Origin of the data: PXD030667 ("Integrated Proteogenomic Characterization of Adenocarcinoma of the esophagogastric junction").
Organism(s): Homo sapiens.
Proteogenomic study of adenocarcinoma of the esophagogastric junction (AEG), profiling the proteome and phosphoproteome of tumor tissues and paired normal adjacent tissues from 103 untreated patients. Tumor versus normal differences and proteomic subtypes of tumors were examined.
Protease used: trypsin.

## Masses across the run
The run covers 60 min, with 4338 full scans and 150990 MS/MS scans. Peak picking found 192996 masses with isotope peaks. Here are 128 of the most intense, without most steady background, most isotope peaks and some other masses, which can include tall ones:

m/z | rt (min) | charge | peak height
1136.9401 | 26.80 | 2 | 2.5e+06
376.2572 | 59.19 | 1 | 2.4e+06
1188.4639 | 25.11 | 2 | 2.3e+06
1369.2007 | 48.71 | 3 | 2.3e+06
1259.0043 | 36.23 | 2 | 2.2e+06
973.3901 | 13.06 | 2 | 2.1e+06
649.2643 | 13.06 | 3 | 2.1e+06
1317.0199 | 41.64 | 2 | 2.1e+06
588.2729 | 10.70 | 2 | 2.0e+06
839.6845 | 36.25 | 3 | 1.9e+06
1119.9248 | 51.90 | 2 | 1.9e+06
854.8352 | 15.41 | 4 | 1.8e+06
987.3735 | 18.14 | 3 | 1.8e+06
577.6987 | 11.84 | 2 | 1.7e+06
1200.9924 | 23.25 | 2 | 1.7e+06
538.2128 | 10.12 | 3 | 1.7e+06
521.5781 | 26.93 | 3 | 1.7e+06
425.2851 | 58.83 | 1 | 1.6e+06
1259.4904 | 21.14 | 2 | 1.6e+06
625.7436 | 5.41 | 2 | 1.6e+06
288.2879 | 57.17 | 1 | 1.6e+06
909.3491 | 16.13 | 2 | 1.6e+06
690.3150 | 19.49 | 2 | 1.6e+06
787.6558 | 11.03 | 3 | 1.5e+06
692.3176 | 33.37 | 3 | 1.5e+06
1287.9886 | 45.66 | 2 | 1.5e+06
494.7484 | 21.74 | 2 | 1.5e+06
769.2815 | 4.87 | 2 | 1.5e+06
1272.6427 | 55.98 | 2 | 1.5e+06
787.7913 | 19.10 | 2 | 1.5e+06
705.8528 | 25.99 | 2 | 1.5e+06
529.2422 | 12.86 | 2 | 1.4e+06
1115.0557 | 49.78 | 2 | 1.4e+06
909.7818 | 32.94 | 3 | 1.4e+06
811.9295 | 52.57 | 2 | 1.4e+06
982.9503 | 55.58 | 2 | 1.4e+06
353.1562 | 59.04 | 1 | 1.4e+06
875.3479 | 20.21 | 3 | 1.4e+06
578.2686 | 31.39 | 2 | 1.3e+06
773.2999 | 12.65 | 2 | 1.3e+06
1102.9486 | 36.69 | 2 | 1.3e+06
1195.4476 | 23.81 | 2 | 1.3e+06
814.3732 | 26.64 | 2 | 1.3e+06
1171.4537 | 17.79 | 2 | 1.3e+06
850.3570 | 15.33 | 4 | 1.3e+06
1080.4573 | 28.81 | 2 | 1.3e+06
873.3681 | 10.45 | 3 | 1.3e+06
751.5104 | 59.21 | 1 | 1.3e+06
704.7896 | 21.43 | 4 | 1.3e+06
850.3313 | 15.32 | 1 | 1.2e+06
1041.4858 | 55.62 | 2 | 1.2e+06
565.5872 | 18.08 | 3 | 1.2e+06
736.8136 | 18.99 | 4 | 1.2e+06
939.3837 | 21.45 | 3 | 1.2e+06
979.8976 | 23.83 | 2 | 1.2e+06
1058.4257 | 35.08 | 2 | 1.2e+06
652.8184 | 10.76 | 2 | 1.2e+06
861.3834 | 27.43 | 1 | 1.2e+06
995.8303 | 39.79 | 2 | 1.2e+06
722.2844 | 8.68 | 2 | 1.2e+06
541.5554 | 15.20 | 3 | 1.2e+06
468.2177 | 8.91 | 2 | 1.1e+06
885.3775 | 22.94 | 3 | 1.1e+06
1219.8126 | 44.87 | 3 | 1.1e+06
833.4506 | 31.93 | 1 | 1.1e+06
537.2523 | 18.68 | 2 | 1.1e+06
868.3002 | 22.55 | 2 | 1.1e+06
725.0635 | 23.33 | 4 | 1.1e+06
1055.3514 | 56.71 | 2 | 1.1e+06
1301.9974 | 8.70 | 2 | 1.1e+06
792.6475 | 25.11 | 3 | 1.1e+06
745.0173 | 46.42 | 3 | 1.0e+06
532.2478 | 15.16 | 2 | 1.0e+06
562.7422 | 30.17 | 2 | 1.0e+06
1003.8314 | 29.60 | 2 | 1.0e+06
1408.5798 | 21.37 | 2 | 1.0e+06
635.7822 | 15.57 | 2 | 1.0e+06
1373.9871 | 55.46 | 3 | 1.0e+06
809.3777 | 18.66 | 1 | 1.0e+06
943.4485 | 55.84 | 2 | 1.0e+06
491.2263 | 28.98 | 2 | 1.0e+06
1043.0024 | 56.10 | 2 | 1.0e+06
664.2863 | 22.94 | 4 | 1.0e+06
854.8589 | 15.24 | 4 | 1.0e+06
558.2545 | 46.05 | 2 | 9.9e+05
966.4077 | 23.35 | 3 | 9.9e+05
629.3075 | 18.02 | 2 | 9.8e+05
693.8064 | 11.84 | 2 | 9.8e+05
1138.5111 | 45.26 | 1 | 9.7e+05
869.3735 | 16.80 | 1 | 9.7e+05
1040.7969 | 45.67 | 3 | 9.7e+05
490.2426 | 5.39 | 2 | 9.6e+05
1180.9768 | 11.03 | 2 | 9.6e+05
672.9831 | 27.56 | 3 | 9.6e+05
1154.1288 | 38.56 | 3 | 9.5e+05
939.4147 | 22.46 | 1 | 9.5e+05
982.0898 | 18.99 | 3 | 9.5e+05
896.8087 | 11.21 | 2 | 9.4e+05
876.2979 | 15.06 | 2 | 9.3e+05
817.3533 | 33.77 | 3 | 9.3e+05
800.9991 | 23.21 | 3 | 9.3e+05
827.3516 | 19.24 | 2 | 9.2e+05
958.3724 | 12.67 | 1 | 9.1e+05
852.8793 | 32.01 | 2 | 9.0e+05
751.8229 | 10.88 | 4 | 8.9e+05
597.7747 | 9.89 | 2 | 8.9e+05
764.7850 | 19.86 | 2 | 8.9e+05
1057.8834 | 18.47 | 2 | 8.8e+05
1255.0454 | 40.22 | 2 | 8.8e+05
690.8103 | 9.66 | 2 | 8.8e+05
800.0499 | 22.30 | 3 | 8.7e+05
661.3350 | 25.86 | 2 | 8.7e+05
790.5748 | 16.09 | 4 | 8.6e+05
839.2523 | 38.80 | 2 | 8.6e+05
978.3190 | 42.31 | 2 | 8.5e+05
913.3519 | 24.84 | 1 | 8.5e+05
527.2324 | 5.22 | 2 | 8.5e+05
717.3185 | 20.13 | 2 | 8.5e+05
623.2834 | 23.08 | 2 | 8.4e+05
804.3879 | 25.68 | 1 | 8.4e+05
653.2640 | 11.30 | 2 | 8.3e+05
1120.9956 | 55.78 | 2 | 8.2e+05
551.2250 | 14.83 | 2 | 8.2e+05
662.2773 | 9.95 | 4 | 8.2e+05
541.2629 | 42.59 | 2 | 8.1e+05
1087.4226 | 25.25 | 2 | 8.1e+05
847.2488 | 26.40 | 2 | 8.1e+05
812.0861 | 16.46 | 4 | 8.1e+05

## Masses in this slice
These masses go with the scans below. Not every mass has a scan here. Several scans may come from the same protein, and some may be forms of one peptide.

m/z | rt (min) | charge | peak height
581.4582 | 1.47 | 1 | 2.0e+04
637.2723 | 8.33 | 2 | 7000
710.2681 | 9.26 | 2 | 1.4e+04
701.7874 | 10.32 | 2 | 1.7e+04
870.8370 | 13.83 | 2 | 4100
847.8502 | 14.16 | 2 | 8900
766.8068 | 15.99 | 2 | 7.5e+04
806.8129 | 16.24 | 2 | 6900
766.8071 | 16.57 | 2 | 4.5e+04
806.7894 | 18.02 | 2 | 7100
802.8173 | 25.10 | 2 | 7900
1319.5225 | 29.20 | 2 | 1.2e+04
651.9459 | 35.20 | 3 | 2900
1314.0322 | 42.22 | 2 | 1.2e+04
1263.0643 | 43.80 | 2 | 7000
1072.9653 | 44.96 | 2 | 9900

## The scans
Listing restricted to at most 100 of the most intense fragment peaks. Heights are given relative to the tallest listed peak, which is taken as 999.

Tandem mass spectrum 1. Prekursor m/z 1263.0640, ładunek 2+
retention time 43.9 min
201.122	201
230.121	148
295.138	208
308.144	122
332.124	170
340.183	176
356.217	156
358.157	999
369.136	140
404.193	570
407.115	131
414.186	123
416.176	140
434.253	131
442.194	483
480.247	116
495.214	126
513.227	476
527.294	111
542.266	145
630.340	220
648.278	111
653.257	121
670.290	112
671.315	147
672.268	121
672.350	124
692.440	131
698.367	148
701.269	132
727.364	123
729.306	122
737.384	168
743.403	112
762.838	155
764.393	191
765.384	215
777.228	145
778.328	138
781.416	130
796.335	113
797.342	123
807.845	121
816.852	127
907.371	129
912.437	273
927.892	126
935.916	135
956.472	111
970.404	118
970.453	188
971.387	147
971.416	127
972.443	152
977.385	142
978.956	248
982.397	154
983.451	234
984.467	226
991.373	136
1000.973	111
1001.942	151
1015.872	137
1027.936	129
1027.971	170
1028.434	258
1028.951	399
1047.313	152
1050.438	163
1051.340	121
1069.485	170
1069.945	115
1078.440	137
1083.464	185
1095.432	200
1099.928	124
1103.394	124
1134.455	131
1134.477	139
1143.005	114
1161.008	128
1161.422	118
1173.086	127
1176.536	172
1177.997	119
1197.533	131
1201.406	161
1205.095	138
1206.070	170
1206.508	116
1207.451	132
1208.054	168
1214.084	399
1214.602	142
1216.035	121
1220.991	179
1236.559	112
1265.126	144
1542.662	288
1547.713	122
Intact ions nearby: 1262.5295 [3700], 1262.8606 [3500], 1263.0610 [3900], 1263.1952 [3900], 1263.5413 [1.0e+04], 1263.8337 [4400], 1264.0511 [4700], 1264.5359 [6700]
ID: DLELPSQEAPSFQGTES[Phospho]PKPC[Carbamidomethyl]K [0.90]
From: Inactive rhomboid protein 2 (RHBDF2, Q6PJF5)
Fragment matches: y3 (404.193); y6 (796.335); y9 (1083.464); y13 (1542.662); y16++ (935.916); y18++ (1027.936); b3 (358.157); b8 (912.437); b9 (983.451); y6-H3PO4 (698.367); y6-H2O (778.328); y7-H2O (907.371); y13-H2O++ (762.838); y17-H2O++ (970.404); y18-H3PO4++ (978.956); b7-H2O (765.384); a2 (201.122); precursor-H3PO4++ (1214.084); int ELP (340.183); int LEL (356.217); int SQEA (416.176); int PSQE (442.194); int PSQEA (513.227); y18++ 13C (1028.434)

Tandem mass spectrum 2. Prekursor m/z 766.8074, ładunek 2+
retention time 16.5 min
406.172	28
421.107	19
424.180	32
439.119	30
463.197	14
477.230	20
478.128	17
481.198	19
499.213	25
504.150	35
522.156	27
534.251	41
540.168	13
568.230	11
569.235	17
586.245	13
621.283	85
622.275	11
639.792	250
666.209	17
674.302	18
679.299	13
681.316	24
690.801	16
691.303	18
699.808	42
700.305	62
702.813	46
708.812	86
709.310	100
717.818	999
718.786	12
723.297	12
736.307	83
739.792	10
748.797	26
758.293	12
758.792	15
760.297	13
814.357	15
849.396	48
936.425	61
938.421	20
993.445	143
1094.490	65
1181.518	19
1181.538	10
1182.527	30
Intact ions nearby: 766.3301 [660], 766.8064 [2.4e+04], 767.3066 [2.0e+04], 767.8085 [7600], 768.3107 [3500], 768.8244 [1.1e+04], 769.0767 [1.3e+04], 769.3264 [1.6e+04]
ID: SS[Phospho]PSTGSLDSGNESK [0.98]
From: Arf-GAP with coiled-coil, ANK repeat and PH domain-containing protein 2 (ACAP2, Q15057)
Fragment matches: y4 (477.230); y5 (534.251); y6 (621.283); y7 (736.307); y8 (849.396); y9 (936.425); y10 (993.445); y11 (1094.490); y12 (1181.538); y13++ (639.792); y14++ (723.297); b4 (439.119); b5 (540.168); y14-H3PO4++ (674.302); b4-H2O (421.107); b5-H2O (522.156); b6-H3PO4 (499.213); b7-H3PO4 (586.245); b7-H2O (666.209); b9-H3PO4 (814.357); precursor-H3PO4++ (717.818); precursor-NH3++ (758.293); precursor-NH3++ 13C (758.792)

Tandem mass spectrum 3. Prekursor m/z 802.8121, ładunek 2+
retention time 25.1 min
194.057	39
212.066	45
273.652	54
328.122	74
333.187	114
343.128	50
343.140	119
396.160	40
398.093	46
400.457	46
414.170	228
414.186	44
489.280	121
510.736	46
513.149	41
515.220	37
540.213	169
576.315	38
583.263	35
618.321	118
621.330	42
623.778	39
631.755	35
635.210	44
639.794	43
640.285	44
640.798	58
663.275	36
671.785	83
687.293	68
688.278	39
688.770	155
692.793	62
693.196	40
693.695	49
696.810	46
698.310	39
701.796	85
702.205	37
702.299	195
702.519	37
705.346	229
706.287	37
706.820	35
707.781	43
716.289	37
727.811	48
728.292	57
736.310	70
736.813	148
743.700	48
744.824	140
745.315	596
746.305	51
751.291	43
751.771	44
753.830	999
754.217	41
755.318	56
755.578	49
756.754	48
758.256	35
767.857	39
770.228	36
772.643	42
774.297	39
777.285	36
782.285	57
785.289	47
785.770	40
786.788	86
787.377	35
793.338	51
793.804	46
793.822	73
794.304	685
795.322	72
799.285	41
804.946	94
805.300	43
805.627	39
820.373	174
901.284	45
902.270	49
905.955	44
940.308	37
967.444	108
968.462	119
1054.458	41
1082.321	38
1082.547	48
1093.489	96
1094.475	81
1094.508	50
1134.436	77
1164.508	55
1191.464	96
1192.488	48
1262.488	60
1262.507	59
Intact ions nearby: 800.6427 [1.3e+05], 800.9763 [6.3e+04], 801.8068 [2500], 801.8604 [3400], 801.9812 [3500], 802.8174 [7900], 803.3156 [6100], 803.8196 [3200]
ID: NNNAGS[Phospho]FDSEGVASR [0.99]
From: Protein cordon-bleu (COBL, O75128)
Fragment matches: y3 (333.187); y5 (489.280); y6 (618.321); y7 (705.346); y8 (820.373); y9 (967.444); y10 (1134.436); y11 (1191.464); y12 (1262.507); y12++ (631.755); y13++ (688.770); b3 (343.140); b4 (414.170); y11-H3PO4 (1093.489); y12-H3PO4 (1164.508); y13-H3PO4++ (639.794); y14-H3PO4++ (696.810); b2-NH3 (212.066); b4-H2O (396.160); b6-H3PO4 (540.213); b7-H3PO4 (687.293); precursor-H3PO4++ (753.830); precursor-H2O++ (793.822); precursor-NH3++ (794.304)

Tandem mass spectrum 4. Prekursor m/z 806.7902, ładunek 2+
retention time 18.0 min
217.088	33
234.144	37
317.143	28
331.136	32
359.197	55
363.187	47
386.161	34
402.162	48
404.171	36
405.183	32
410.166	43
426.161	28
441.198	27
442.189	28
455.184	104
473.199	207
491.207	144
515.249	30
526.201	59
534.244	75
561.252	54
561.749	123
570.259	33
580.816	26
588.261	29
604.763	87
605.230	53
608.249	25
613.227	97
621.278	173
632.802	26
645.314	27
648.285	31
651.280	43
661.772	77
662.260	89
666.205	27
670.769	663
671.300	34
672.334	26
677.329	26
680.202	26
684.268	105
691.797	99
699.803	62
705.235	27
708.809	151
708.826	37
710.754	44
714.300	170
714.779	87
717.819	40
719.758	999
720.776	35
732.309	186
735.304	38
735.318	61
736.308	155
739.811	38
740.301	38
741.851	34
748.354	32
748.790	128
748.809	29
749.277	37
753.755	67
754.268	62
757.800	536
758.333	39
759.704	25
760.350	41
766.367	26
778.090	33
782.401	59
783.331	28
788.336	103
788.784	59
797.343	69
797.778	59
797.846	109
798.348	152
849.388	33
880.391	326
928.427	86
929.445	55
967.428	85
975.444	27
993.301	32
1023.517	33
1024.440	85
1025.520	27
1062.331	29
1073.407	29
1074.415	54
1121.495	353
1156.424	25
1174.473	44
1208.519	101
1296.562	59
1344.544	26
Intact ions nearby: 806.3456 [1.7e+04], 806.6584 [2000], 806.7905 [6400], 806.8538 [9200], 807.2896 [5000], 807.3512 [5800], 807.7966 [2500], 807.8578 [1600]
Relative to scan 2, the neutral mass is about 79.97 Da heavier. Recurring here: that scan's y5, y6, y7 and y8. Shifted by that mass: scan 2's y10 to 1073.407, y11 to 1174.473.
ID: SSPS[Phospho]TGS[Phospho]LDSGNESK [0.85] or SSPST[Phospho]GS[Phospho]LDSGNESK [0.10]
Localization is not certain.
From: Arf-GAP with coiled-coil, ANK repeat and PH domain-containing protein 2 (ACAP2, Q15057)
Fragment matches (best match): y2 (234.144); y3 (363.187); y5 (534.244); y6 (621.278); y7 (736.308); y8 (849.388); y10 (1073.407); y11 (1174.473); y13++ (719.758); y10-H3PO4 (975.444); y13-H3PO4++ (670.769); y13-H2O++ (710.754); y14-H3PO4++ (714.300); y14-H2O++ (754.268); b5-H3PO4 (442.189); b7-H3PO4 (666.205); precursor-H3PO4++ (757.800); precursor-H2O++ (797.778)

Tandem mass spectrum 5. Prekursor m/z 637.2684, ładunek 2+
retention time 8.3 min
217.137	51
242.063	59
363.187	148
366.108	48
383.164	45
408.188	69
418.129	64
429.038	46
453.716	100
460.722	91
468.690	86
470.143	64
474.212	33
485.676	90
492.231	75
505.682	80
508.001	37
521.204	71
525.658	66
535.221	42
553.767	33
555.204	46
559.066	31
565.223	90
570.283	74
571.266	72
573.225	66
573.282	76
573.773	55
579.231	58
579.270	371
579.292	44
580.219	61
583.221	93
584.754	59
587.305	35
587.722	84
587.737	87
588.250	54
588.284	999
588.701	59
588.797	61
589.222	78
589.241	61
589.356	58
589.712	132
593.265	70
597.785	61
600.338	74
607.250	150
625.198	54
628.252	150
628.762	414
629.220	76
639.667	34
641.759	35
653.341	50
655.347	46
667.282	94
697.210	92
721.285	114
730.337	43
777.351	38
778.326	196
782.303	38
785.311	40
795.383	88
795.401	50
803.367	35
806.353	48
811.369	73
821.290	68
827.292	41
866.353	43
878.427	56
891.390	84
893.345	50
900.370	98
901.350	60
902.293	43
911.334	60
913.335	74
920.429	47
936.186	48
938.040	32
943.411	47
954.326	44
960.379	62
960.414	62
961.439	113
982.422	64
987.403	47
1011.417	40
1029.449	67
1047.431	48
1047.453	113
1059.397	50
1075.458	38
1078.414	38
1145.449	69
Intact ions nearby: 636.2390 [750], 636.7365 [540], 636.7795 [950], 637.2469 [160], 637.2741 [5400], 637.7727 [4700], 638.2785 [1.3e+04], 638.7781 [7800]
ID: KSS[Phospho]LGNDETDK [0.75] or KS[Phospho]SLGNDETDK [0.25]
Localization is not certain.
From: Protein cordon-bleu (COBL, O75128)
Fragment matches (best match): y3 (363.187); y4 (492.231); y5 (607.250); y7 (778.326); y8 (891.390); y10 (1145.449); y10++ (573.225); b6 (667.282); b7 (782.303); b8 (911.334); y4-H2O (474.212); y5-H2O (589.241); y9-H3PO4 (960.414); y10-H3PO4 (1047.453); b3-NH3 (366.108); b5-H2O (535.221); b8-H2O (893.345); b10-H3PO4 (1029.449); b10-H2O++ (555.204); precursor-H3PO4++ (588.284); precursor-H2O++ (628.252); precursor-NH3++ (628.762)

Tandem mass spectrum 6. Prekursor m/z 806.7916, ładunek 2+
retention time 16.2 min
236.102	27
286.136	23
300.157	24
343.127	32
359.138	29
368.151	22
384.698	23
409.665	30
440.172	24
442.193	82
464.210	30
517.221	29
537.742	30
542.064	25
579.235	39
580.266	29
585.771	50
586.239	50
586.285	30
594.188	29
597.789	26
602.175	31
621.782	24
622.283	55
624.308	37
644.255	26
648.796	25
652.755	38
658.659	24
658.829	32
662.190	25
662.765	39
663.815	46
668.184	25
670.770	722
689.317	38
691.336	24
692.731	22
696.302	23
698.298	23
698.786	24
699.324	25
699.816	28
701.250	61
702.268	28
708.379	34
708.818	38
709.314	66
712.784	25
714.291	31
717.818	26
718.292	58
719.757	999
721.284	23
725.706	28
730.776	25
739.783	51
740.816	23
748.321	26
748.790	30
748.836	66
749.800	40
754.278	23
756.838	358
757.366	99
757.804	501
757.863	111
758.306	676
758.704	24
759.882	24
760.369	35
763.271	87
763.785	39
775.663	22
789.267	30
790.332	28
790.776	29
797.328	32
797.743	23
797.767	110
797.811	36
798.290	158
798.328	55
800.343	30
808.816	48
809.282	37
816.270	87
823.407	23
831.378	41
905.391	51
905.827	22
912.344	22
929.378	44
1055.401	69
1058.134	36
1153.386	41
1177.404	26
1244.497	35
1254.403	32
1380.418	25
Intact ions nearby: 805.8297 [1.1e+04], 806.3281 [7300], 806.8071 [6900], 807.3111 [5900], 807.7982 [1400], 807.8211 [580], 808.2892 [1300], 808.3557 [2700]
Compared with scan 2, the neutral mass is about 79.97 Da heavier. Shifted by that mass, divided by the ion's charge: that scan's y6 to 701.250, y7 to 816.270, y8 to 929.378, y14++ to 763.271.
ID: SSPSTGS[Phospho]LDSGNES[Phospho]K [0.60] or SSPSTGS[Phospho]LDS[Phospho]GNESK [0.40]
Localization is not certain.
From: Arf-GAP with coiled-coil, ANK repeat and PH domain-containing protein 2 (ACAP2, Q15057)
Fragment matches (best match): y6 (701.250); y7 (816.270); y8 (929.378); y10 (1153.386); y13++ (719.757); y14++ (763.271); b6 (517.221); b9 (912.344); y7-H3PO4 (718.292); y8-H3PO4 (831.378); y10-H3PO4 (1055.401); y13-H3PO4++ (670.770); y14-H3PO4++ (714.291); y14-H2O++ (754.278); b5-H2O (442.193); b7-H3PO4 (586.239); b8-H3PO4 (699.324); precursor-H3PO4++ (757.804); precursor-NH3++ (798.290); precursor-H3PO4++ 13C (758.306)

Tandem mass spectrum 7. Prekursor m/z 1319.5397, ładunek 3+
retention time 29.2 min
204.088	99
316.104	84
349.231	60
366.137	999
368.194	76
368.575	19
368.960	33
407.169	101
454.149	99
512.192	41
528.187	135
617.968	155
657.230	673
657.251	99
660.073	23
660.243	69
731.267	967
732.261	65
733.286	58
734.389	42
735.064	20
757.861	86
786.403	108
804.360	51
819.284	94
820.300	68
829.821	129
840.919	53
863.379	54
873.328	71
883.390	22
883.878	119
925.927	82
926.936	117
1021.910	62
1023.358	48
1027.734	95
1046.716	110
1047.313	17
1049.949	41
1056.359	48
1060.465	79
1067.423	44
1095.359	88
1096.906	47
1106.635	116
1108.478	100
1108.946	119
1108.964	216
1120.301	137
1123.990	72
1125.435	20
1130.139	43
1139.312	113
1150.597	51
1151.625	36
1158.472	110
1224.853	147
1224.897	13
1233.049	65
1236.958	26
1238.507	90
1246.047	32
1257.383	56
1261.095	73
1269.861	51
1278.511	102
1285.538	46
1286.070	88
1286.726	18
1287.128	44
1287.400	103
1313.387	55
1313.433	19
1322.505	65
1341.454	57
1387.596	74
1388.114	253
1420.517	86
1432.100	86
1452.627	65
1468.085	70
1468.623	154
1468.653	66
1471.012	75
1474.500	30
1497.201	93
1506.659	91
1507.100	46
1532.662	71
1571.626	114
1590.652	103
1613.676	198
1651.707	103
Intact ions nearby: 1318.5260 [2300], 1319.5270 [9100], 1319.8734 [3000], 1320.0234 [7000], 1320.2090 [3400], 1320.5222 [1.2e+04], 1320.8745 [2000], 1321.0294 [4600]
ID: unassigned

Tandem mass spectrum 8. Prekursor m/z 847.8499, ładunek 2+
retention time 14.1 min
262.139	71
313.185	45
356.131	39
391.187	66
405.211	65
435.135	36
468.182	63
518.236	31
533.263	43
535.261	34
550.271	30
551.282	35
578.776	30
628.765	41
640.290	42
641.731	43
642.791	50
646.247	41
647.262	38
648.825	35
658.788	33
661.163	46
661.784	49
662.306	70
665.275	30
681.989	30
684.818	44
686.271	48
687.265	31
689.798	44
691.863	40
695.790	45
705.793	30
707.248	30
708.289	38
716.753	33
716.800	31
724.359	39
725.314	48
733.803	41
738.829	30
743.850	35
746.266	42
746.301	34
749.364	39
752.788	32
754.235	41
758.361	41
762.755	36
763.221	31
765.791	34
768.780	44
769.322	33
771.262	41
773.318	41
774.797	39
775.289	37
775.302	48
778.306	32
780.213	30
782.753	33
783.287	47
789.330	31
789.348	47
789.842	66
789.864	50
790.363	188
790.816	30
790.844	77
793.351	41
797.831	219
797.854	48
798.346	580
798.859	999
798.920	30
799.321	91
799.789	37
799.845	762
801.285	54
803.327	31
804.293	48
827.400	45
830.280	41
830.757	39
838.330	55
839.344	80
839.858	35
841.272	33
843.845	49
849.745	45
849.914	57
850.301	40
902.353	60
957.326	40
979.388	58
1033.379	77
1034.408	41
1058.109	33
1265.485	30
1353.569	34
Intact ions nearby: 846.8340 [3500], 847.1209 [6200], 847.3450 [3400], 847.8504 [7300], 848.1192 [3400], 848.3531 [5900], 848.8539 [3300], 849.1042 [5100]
ID: FKEGAEMESS[Phospho]KEDK [0.65] or FKEGAEMES[Phospho]SKEDK [0.35]
Localization is not certain.
From: Nucleotide exchange factor SIL1 (SIL1, Q9H173)
Fragment matches (best match): y2 (262.139); y3 (391.187); y5 (686.271); y6 (773.318); y7 (902.353); y8 (1033.379); b3 (405.211); b5 (533.263); b6 (662.306); b7 (793.351); b13++ (774.797); y13-H3PO4++ (725.314); b12-H2O++ (708.289); b13-H2O++ (765.791); precursor-H3PO4++ (798.859); precursor-NH3++ (839.344); b13++ 13C (775.302)

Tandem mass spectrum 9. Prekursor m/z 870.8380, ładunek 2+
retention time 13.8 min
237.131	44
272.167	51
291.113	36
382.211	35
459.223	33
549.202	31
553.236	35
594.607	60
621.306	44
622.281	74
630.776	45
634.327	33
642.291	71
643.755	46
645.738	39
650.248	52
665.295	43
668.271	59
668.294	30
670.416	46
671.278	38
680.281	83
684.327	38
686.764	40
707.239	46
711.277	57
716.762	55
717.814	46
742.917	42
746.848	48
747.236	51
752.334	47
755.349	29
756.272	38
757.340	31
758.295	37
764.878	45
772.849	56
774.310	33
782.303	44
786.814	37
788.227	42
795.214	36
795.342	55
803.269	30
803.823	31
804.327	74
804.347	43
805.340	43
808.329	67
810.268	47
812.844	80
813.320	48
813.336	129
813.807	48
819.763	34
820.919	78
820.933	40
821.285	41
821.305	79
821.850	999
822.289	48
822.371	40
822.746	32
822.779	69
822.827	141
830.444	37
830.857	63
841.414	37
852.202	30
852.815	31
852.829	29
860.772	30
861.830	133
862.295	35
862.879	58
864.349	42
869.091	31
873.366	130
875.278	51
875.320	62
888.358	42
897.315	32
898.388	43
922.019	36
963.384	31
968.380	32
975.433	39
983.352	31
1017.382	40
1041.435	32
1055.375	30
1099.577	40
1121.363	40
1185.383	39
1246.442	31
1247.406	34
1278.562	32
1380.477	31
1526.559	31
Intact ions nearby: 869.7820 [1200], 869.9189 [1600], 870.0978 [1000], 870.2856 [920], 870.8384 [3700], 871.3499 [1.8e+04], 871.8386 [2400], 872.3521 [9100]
ID: KSS[Phospho]PSTGSLDSGNES[Phospho]K [0.30] or KS[Phospho]SPSTGSLDSGNES[Phospho]K [0.15] or KSS[Phospho]PSTGS[Phospho]LDSGNESK [0.10] or KSS[Phospho]PSTGSLDS[Phospho]GNESK [0.05]
Localization is not certain.
From: Arf-GAP with coiled-coil, ANK repeat and PH domain-containing protein 2 (ACAP2, Q15057), if the peptide is right
Fragment matches (best match): b6 (668.271); y4-H3PO4 (459.223); y10-H3PO4 (975.433); b4-H3PO4 (382.211); b5-H2O (549.202); b6-H2O (650.248); b14-H3PO4++ (665.295); precursor-H3PO4++ (821.850); precursor-H2O++ (861.830)

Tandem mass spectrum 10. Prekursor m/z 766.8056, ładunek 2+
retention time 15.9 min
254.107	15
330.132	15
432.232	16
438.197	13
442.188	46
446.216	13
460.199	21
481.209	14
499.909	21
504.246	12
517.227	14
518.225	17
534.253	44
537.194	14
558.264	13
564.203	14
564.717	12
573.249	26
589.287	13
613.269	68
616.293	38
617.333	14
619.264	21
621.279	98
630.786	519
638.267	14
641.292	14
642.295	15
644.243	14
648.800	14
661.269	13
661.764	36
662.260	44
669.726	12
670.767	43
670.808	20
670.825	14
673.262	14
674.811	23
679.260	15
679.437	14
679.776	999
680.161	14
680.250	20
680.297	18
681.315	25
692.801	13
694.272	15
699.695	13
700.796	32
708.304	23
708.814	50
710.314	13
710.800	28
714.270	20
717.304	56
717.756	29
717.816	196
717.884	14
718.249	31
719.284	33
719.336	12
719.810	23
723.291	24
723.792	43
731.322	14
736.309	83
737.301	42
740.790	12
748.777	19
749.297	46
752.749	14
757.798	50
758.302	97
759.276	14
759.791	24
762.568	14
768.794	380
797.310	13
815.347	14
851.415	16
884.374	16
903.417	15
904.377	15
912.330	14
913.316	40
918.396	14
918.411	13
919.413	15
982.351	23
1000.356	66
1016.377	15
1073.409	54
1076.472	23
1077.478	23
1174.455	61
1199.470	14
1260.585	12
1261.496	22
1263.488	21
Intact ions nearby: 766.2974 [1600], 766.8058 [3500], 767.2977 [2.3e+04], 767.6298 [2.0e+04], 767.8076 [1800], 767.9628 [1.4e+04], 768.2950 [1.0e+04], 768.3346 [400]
The same precursor as scan 2. A modification may sit on another residue here, which would move the fragments between the two sites. The peaks in common include that scan's y5, y6, y7 and y14++.
ID: SSPSTGS[Phospho]LDSGNESK [0.99]
From: Arf-GAP with coiled-coil, ANK repeat and PH domain-containing protein 2 (ACAP2, Q15057)
Fragment matches: y5 (534.253); y6 (621.279); y7 (736.309); y9 (1016.377); y10 (1073.409); y11 (1174.455); y12 (1261.496); y13++ (679.776); y14++ (723.291); b5 (460.199); b6 (517.227); b8 (797.310); b9 (912.330); y7-NH3 (719.284); y9-H3PO4 (918.411); y11-H3PO4 (1076.472); y13-H3PO4 (1260.585); y13-H3PO4++ (630.786); y13-H2O++ (670.767); b5-H2O (442.188); precursor-H3PO4++ (717.816); precursor-H2O++ (757.798); precursor-NH3++ (758.302); y9-H3PO4 13C (919.413); y11-H3PO4 13C (1077.478)

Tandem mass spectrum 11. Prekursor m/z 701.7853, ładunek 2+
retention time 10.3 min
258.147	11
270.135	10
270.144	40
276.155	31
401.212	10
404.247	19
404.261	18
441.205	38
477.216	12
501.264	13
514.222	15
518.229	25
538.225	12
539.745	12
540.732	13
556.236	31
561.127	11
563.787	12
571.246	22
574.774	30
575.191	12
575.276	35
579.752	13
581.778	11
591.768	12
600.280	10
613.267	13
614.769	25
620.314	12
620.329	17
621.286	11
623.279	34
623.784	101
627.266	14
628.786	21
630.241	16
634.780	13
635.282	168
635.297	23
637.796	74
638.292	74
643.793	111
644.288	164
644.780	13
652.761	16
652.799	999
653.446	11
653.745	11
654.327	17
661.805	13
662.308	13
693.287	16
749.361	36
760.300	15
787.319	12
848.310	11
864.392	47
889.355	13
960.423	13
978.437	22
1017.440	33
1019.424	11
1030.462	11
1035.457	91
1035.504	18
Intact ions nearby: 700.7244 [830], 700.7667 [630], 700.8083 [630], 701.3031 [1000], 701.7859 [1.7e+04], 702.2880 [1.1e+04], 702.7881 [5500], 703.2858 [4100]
ID: S[Phospho]SLGNDETDKEK [0.65] or SS[Phospho]LGNDETDKEK [0.30]
Localization is not certain.
From: Protein cordon-bleu (COBL, O75128)
Fragment matches (best match): y2 (276.155); y3 (404.247); y5 (620.329); y6 (749.361); y7 (864.392); y8 (978.437); y9 (1035.457); y9++ (518.229); y10++ (574.774); y2-H2O (258.147); y4-H2O (501.264); y8-H2O (960.423); y9-H2O (1017.440); b3-H3PO4 (270.144); b5-H3PO4 (441.205); b6-H3PO4 (556.236); b11-H3PO4++ (579.752); precursor-H3PO4++ (652.799); y10++ 13C (575.276)

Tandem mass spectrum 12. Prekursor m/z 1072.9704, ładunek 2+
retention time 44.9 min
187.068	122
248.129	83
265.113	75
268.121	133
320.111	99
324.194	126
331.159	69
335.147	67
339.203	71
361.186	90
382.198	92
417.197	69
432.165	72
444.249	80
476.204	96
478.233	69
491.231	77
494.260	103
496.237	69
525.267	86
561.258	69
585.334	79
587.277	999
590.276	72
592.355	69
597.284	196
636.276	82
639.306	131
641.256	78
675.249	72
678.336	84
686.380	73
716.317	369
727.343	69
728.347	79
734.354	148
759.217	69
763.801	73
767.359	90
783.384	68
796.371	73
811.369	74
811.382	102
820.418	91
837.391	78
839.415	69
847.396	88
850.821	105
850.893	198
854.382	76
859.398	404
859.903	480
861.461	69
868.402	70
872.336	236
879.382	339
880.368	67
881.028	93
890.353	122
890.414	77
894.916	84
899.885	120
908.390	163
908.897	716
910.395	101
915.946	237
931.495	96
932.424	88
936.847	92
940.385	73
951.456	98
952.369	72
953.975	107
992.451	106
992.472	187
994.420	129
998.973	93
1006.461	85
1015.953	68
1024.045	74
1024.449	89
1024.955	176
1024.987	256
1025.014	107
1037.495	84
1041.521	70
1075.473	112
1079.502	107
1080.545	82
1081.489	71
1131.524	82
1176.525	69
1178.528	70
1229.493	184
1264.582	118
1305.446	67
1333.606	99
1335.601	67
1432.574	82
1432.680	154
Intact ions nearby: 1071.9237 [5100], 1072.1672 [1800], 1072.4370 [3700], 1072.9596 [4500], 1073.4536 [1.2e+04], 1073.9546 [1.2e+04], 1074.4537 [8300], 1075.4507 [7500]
ID: ESLPSTVS[Phospho]ANSLYEPEGER [0.95]
From: Arf-GAP with coiled-coil, ANK repeat and PH domain-containing protein 2 (ACAP2, Q15057)
Fragment matches: y3 (361.186); y5 (587.277); y6 (716.317); y7 (879.382); y8 (992.472); y9 (1079.502); y10++ (597.284); y11 (1264.582); y16++ (908.390); y10-NH3 (1176.525); y12-H3PO4 (1333.606); y13-H3PO4 (1432.680); y14-H3PO4++ (767.359); y16-H3PO4++ (859.398); y16-NH3++ (899.885); y17-H3PO4++ (915.946); b5-H2O (496.237); b8-H3PO4 (783.384); int NSLY (478.233); y16-H3PO4++ 13C (859.903)

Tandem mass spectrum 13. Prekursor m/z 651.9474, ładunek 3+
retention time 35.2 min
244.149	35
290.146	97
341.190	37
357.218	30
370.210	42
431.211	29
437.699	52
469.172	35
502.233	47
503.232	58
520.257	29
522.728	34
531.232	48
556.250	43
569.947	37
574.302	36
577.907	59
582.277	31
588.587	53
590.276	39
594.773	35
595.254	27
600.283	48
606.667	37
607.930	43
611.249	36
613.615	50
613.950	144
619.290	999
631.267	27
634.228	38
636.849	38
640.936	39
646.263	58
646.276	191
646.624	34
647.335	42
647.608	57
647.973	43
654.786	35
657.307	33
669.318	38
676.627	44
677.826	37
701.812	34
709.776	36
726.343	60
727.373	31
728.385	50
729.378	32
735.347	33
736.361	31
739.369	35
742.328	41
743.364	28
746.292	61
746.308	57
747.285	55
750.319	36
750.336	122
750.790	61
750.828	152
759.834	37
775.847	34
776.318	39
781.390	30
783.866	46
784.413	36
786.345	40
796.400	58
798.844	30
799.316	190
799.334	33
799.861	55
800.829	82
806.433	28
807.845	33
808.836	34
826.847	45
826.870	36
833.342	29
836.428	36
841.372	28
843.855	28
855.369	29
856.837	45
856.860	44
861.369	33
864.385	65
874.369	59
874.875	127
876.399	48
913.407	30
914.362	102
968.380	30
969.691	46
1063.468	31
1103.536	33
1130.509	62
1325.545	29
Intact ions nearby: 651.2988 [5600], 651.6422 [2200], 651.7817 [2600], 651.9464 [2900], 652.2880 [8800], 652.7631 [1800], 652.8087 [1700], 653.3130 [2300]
ID: KLDPC[Carbamidomethyl]IS[Phospho]WKDEPDDR [0.99]
From: Gamma-tubulin complex component 5 (TUBGCP5, Q96RT8)
Fragment matches: y2 (290.146); y4 (502.233); y5 (631.267); y6 (746.292); y7++ (437.699); y11++ (750.790); y12++ (799.316); y13++ (856.837); b3 (357.218); b6 (727.373); y11-H3PO4++ (701.812); y12-H3PO4++ (750.336); y13-H3PO4++ (807.845); y14-H3PO4++ (864.385); b7-H3PO4 (796.400); b11-H3PO4++ (677.826); b12-H3PO4++ (726.343); b13-H3PO4++ (783.866); b14-H3PO4++ (841.372); precursor-H3PO4+++ (619.290); precursor-NH3+++ (646.276)

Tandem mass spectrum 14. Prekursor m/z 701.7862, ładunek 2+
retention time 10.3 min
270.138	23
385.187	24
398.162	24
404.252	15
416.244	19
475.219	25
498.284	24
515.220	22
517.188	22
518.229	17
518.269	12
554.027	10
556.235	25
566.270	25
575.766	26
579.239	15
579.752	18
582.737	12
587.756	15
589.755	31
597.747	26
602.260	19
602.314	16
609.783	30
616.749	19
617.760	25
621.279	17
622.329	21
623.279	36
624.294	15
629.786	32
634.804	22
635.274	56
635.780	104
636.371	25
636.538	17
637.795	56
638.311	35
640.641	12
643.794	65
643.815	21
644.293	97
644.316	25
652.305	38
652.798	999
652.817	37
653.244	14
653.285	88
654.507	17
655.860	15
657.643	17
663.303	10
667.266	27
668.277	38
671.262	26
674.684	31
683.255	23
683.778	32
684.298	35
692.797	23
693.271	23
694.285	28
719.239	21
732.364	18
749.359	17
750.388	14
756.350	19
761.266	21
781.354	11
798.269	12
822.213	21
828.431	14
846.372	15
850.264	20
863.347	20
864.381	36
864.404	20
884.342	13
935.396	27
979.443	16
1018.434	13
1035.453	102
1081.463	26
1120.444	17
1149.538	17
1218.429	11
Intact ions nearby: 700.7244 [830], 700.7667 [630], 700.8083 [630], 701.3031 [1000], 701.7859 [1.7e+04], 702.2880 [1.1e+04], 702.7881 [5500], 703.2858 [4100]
ID: S[Phospho]SLGNDETDKEK [0.80] or SS[Phospho]LGNDETDKEK [0.20]
Localization is not certain.
From: Protein cordon-bleu (COBL, O75128)
Fragment matches (best match): y3 (404.252); y6 (749.359); y7 (864.404); y9 (1035.453); y9++ (518.229); y5-H2O (602.314); y7-H2O (846.372); y9-NH3 (1018.434); y10-NH3++ (566.270); y11-NH3++ (609.783); b6-H3PO4 (556.235); b10-H3PO4++ (515.220); b11-H3PO4++ (579.752); precursor-H3PO4++ (652.798); precursor-H2O++ (692.797); precursor-NH3++ (693.271)

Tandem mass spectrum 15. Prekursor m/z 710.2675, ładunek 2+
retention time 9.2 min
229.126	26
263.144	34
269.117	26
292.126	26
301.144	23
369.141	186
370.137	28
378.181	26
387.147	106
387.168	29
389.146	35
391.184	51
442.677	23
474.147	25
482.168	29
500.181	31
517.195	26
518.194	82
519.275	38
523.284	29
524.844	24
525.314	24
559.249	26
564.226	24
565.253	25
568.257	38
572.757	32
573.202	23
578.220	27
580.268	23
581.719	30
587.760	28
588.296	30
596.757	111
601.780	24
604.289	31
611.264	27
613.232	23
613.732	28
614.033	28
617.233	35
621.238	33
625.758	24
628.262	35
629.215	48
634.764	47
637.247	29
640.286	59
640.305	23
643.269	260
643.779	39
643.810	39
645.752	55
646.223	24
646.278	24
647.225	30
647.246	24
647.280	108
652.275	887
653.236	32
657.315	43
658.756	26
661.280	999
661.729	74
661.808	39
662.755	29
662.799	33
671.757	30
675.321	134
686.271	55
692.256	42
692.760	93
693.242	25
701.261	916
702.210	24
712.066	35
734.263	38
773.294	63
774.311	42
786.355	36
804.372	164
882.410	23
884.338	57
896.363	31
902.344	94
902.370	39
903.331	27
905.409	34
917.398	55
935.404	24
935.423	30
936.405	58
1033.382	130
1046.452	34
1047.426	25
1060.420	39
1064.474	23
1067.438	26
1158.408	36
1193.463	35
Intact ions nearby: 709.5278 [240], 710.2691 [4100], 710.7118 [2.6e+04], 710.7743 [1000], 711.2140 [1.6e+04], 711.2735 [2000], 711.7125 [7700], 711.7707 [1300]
ID: EGAEMESS[Phospho]KEDK [0.99]
From: Nucleotide exchange factor SIL1 (SIL1, Q9H173)
Fragment matches: y3 (391.184); y4 (519.275); y5 (686.271); y6 (773.294); y7 (902.344); y8 (1033.382); y8++ (517.195); y9++ (581.719); y10++ (617.233); y11++ (645.752); b4 (387.147); b5 (518.194); b6 (647.225); b7 (734.263); b10 (1158.408); y5-H3PO4 (588.296); y6-H3PO4 (675.321); y7-H3PO4 (804.372); y7-H2O (884.338); y7-H2O++ (442.677); y8-H3PO4 (935.423); y9-NH3++ (573.202); y10-H3PO4++ (568.257); y11-H3PO4++ (596.757); b4-H2O (369.141); b5-H2O (500.181); b6-H2O (629.215); b10-H3PO4 (1060.420); precursor-H3PO4++ (661.280); precursor-H2O++ (701.261); int GAEM (389.146)

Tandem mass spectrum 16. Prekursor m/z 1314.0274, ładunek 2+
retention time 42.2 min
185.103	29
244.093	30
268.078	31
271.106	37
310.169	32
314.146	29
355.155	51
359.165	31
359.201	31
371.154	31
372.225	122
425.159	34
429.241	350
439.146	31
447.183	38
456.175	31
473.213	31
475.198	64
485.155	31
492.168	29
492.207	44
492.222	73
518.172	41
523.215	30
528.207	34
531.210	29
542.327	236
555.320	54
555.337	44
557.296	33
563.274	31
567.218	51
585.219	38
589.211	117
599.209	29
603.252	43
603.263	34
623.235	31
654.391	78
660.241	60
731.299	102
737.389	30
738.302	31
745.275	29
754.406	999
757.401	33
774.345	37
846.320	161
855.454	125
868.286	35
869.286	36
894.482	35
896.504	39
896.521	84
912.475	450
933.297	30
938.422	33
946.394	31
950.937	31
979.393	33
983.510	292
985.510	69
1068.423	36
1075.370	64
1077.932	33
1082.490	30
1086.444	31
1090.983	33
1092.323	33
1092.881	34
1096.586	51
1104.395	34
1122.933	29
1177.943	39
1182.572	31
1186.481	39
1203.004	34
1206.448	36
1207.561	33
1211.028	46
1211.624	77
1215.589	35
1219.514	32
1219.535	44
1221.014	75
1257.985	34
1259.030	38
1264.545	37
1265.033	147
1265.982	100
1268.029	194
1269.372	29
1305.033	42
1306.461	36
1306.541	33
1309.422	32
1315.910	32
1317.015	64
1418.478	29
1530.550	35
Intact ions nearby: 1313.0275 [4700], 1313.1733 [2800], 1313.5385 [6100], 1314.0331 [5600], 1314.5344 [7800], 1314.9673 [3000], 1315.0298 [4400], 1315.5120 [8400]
ID: WATDQEDC[Carbamidomethyl]S[Phospho]DQDLAGTPDLGPQK [0.99]
From: Protein cordon-bleu (COBL, O75128)
Fragment matches: y3 (372.225); y4 (429.241); y5 (542.327); y7 (754.406); y8 (855.454); y9 (912.475); y10 (983.510); y11 (1096.586); y12 (1211.624); b3 (359.165); b6 (731.299); b7 (846.320); y7-NH3 (737.389); y9-H2O (894.482); y19-H2O++ (1068.423); b5-NH3 (585.219); b9-H3PO4 (1075.370); precursor-H3PO4++ (1265.033); precursor-H2O++ (1305.033); int DQ (244.093); int GTPD (371.154)

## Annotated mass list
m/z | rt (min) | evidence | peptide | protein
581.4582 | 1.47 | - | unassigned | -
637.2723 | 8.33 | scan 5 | KSS[Phospho]LGNDETDK (site uncertain) | COBL
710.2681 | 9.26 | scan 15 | EGAEMESS[Phospho]KEDK | SIL1
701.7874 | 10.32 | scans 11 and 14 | S[Phospho]SLGNDETDKEK (site uncertain) | COBL
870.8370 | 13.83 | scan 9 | KSS[Phospho]PSTGSLDSGNES[Phospho]K (only a guess) | ACAP2, if the peptide is right
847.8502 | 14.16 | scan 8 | FKEGAEMESS[Phospho]KEDK (site uncertain) | SIL1
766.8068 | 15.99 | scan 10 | SSPSTGS[Phospho]LDSGNESK | ACAP2
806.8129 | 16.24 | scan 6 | SSPSTGS[Phospho]LDSGNES[Phospho]K (site uncertain) | ACAP2
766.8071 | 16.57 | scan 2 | SS[Phospho]PSTGSLDSGNESK | ACAP2
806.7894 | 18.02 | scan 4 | SSPS[Phospho]TGS[Phospho]LDSGNESK (site uncertain) | ACAP2
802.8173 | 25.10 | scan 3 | NNNAGS[Phospho]FDSEGVASR | COBL
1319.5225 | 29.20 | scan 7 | unassigned | -
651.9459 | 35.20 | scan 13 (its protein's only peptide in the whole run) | KLDPC[Carbamidomethyl]IS[Phospho]WKDEPDDR | TUBGCP5 (rests on one peptide)
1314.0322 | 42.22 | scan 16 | WATDQEDC[Carbamidomethyl]S[Phospho]DQDLAGTPDLGPQK | COBL
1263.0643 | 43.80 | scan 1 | DLELPSQEAPSFQGTES[Phospho]PKPC[Carbamidomethyl]K | RHBDF2
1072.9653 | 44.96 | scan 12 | ESLPSTVS[Phospho]ANSLYEPEGER | ACAP2

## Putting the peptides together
- Scans 2, 4, 6, 10 and 12: 2 peptides of Arf-GAP with coiled-coil, ANK repeat and PH domain-containing protein 2 (ACAP2, Q15057). These scans cover residues 378-392 and 574-592 of its 778 residues. Scan 9 may belong here too.
- Scans 3, 5, 11, 14 and 16: 4 peptides of Protein cordon-bleu (COBL, O75128). These scans cover residues 233-245, 432-454 and 561-575 of its 1261 residues.
- Scans 8 and 15: 2 peptides of Nucleotide exchange factor SIL1 (SIL1, Q9H173). These scans cover residues 138-151 of its 461 residues.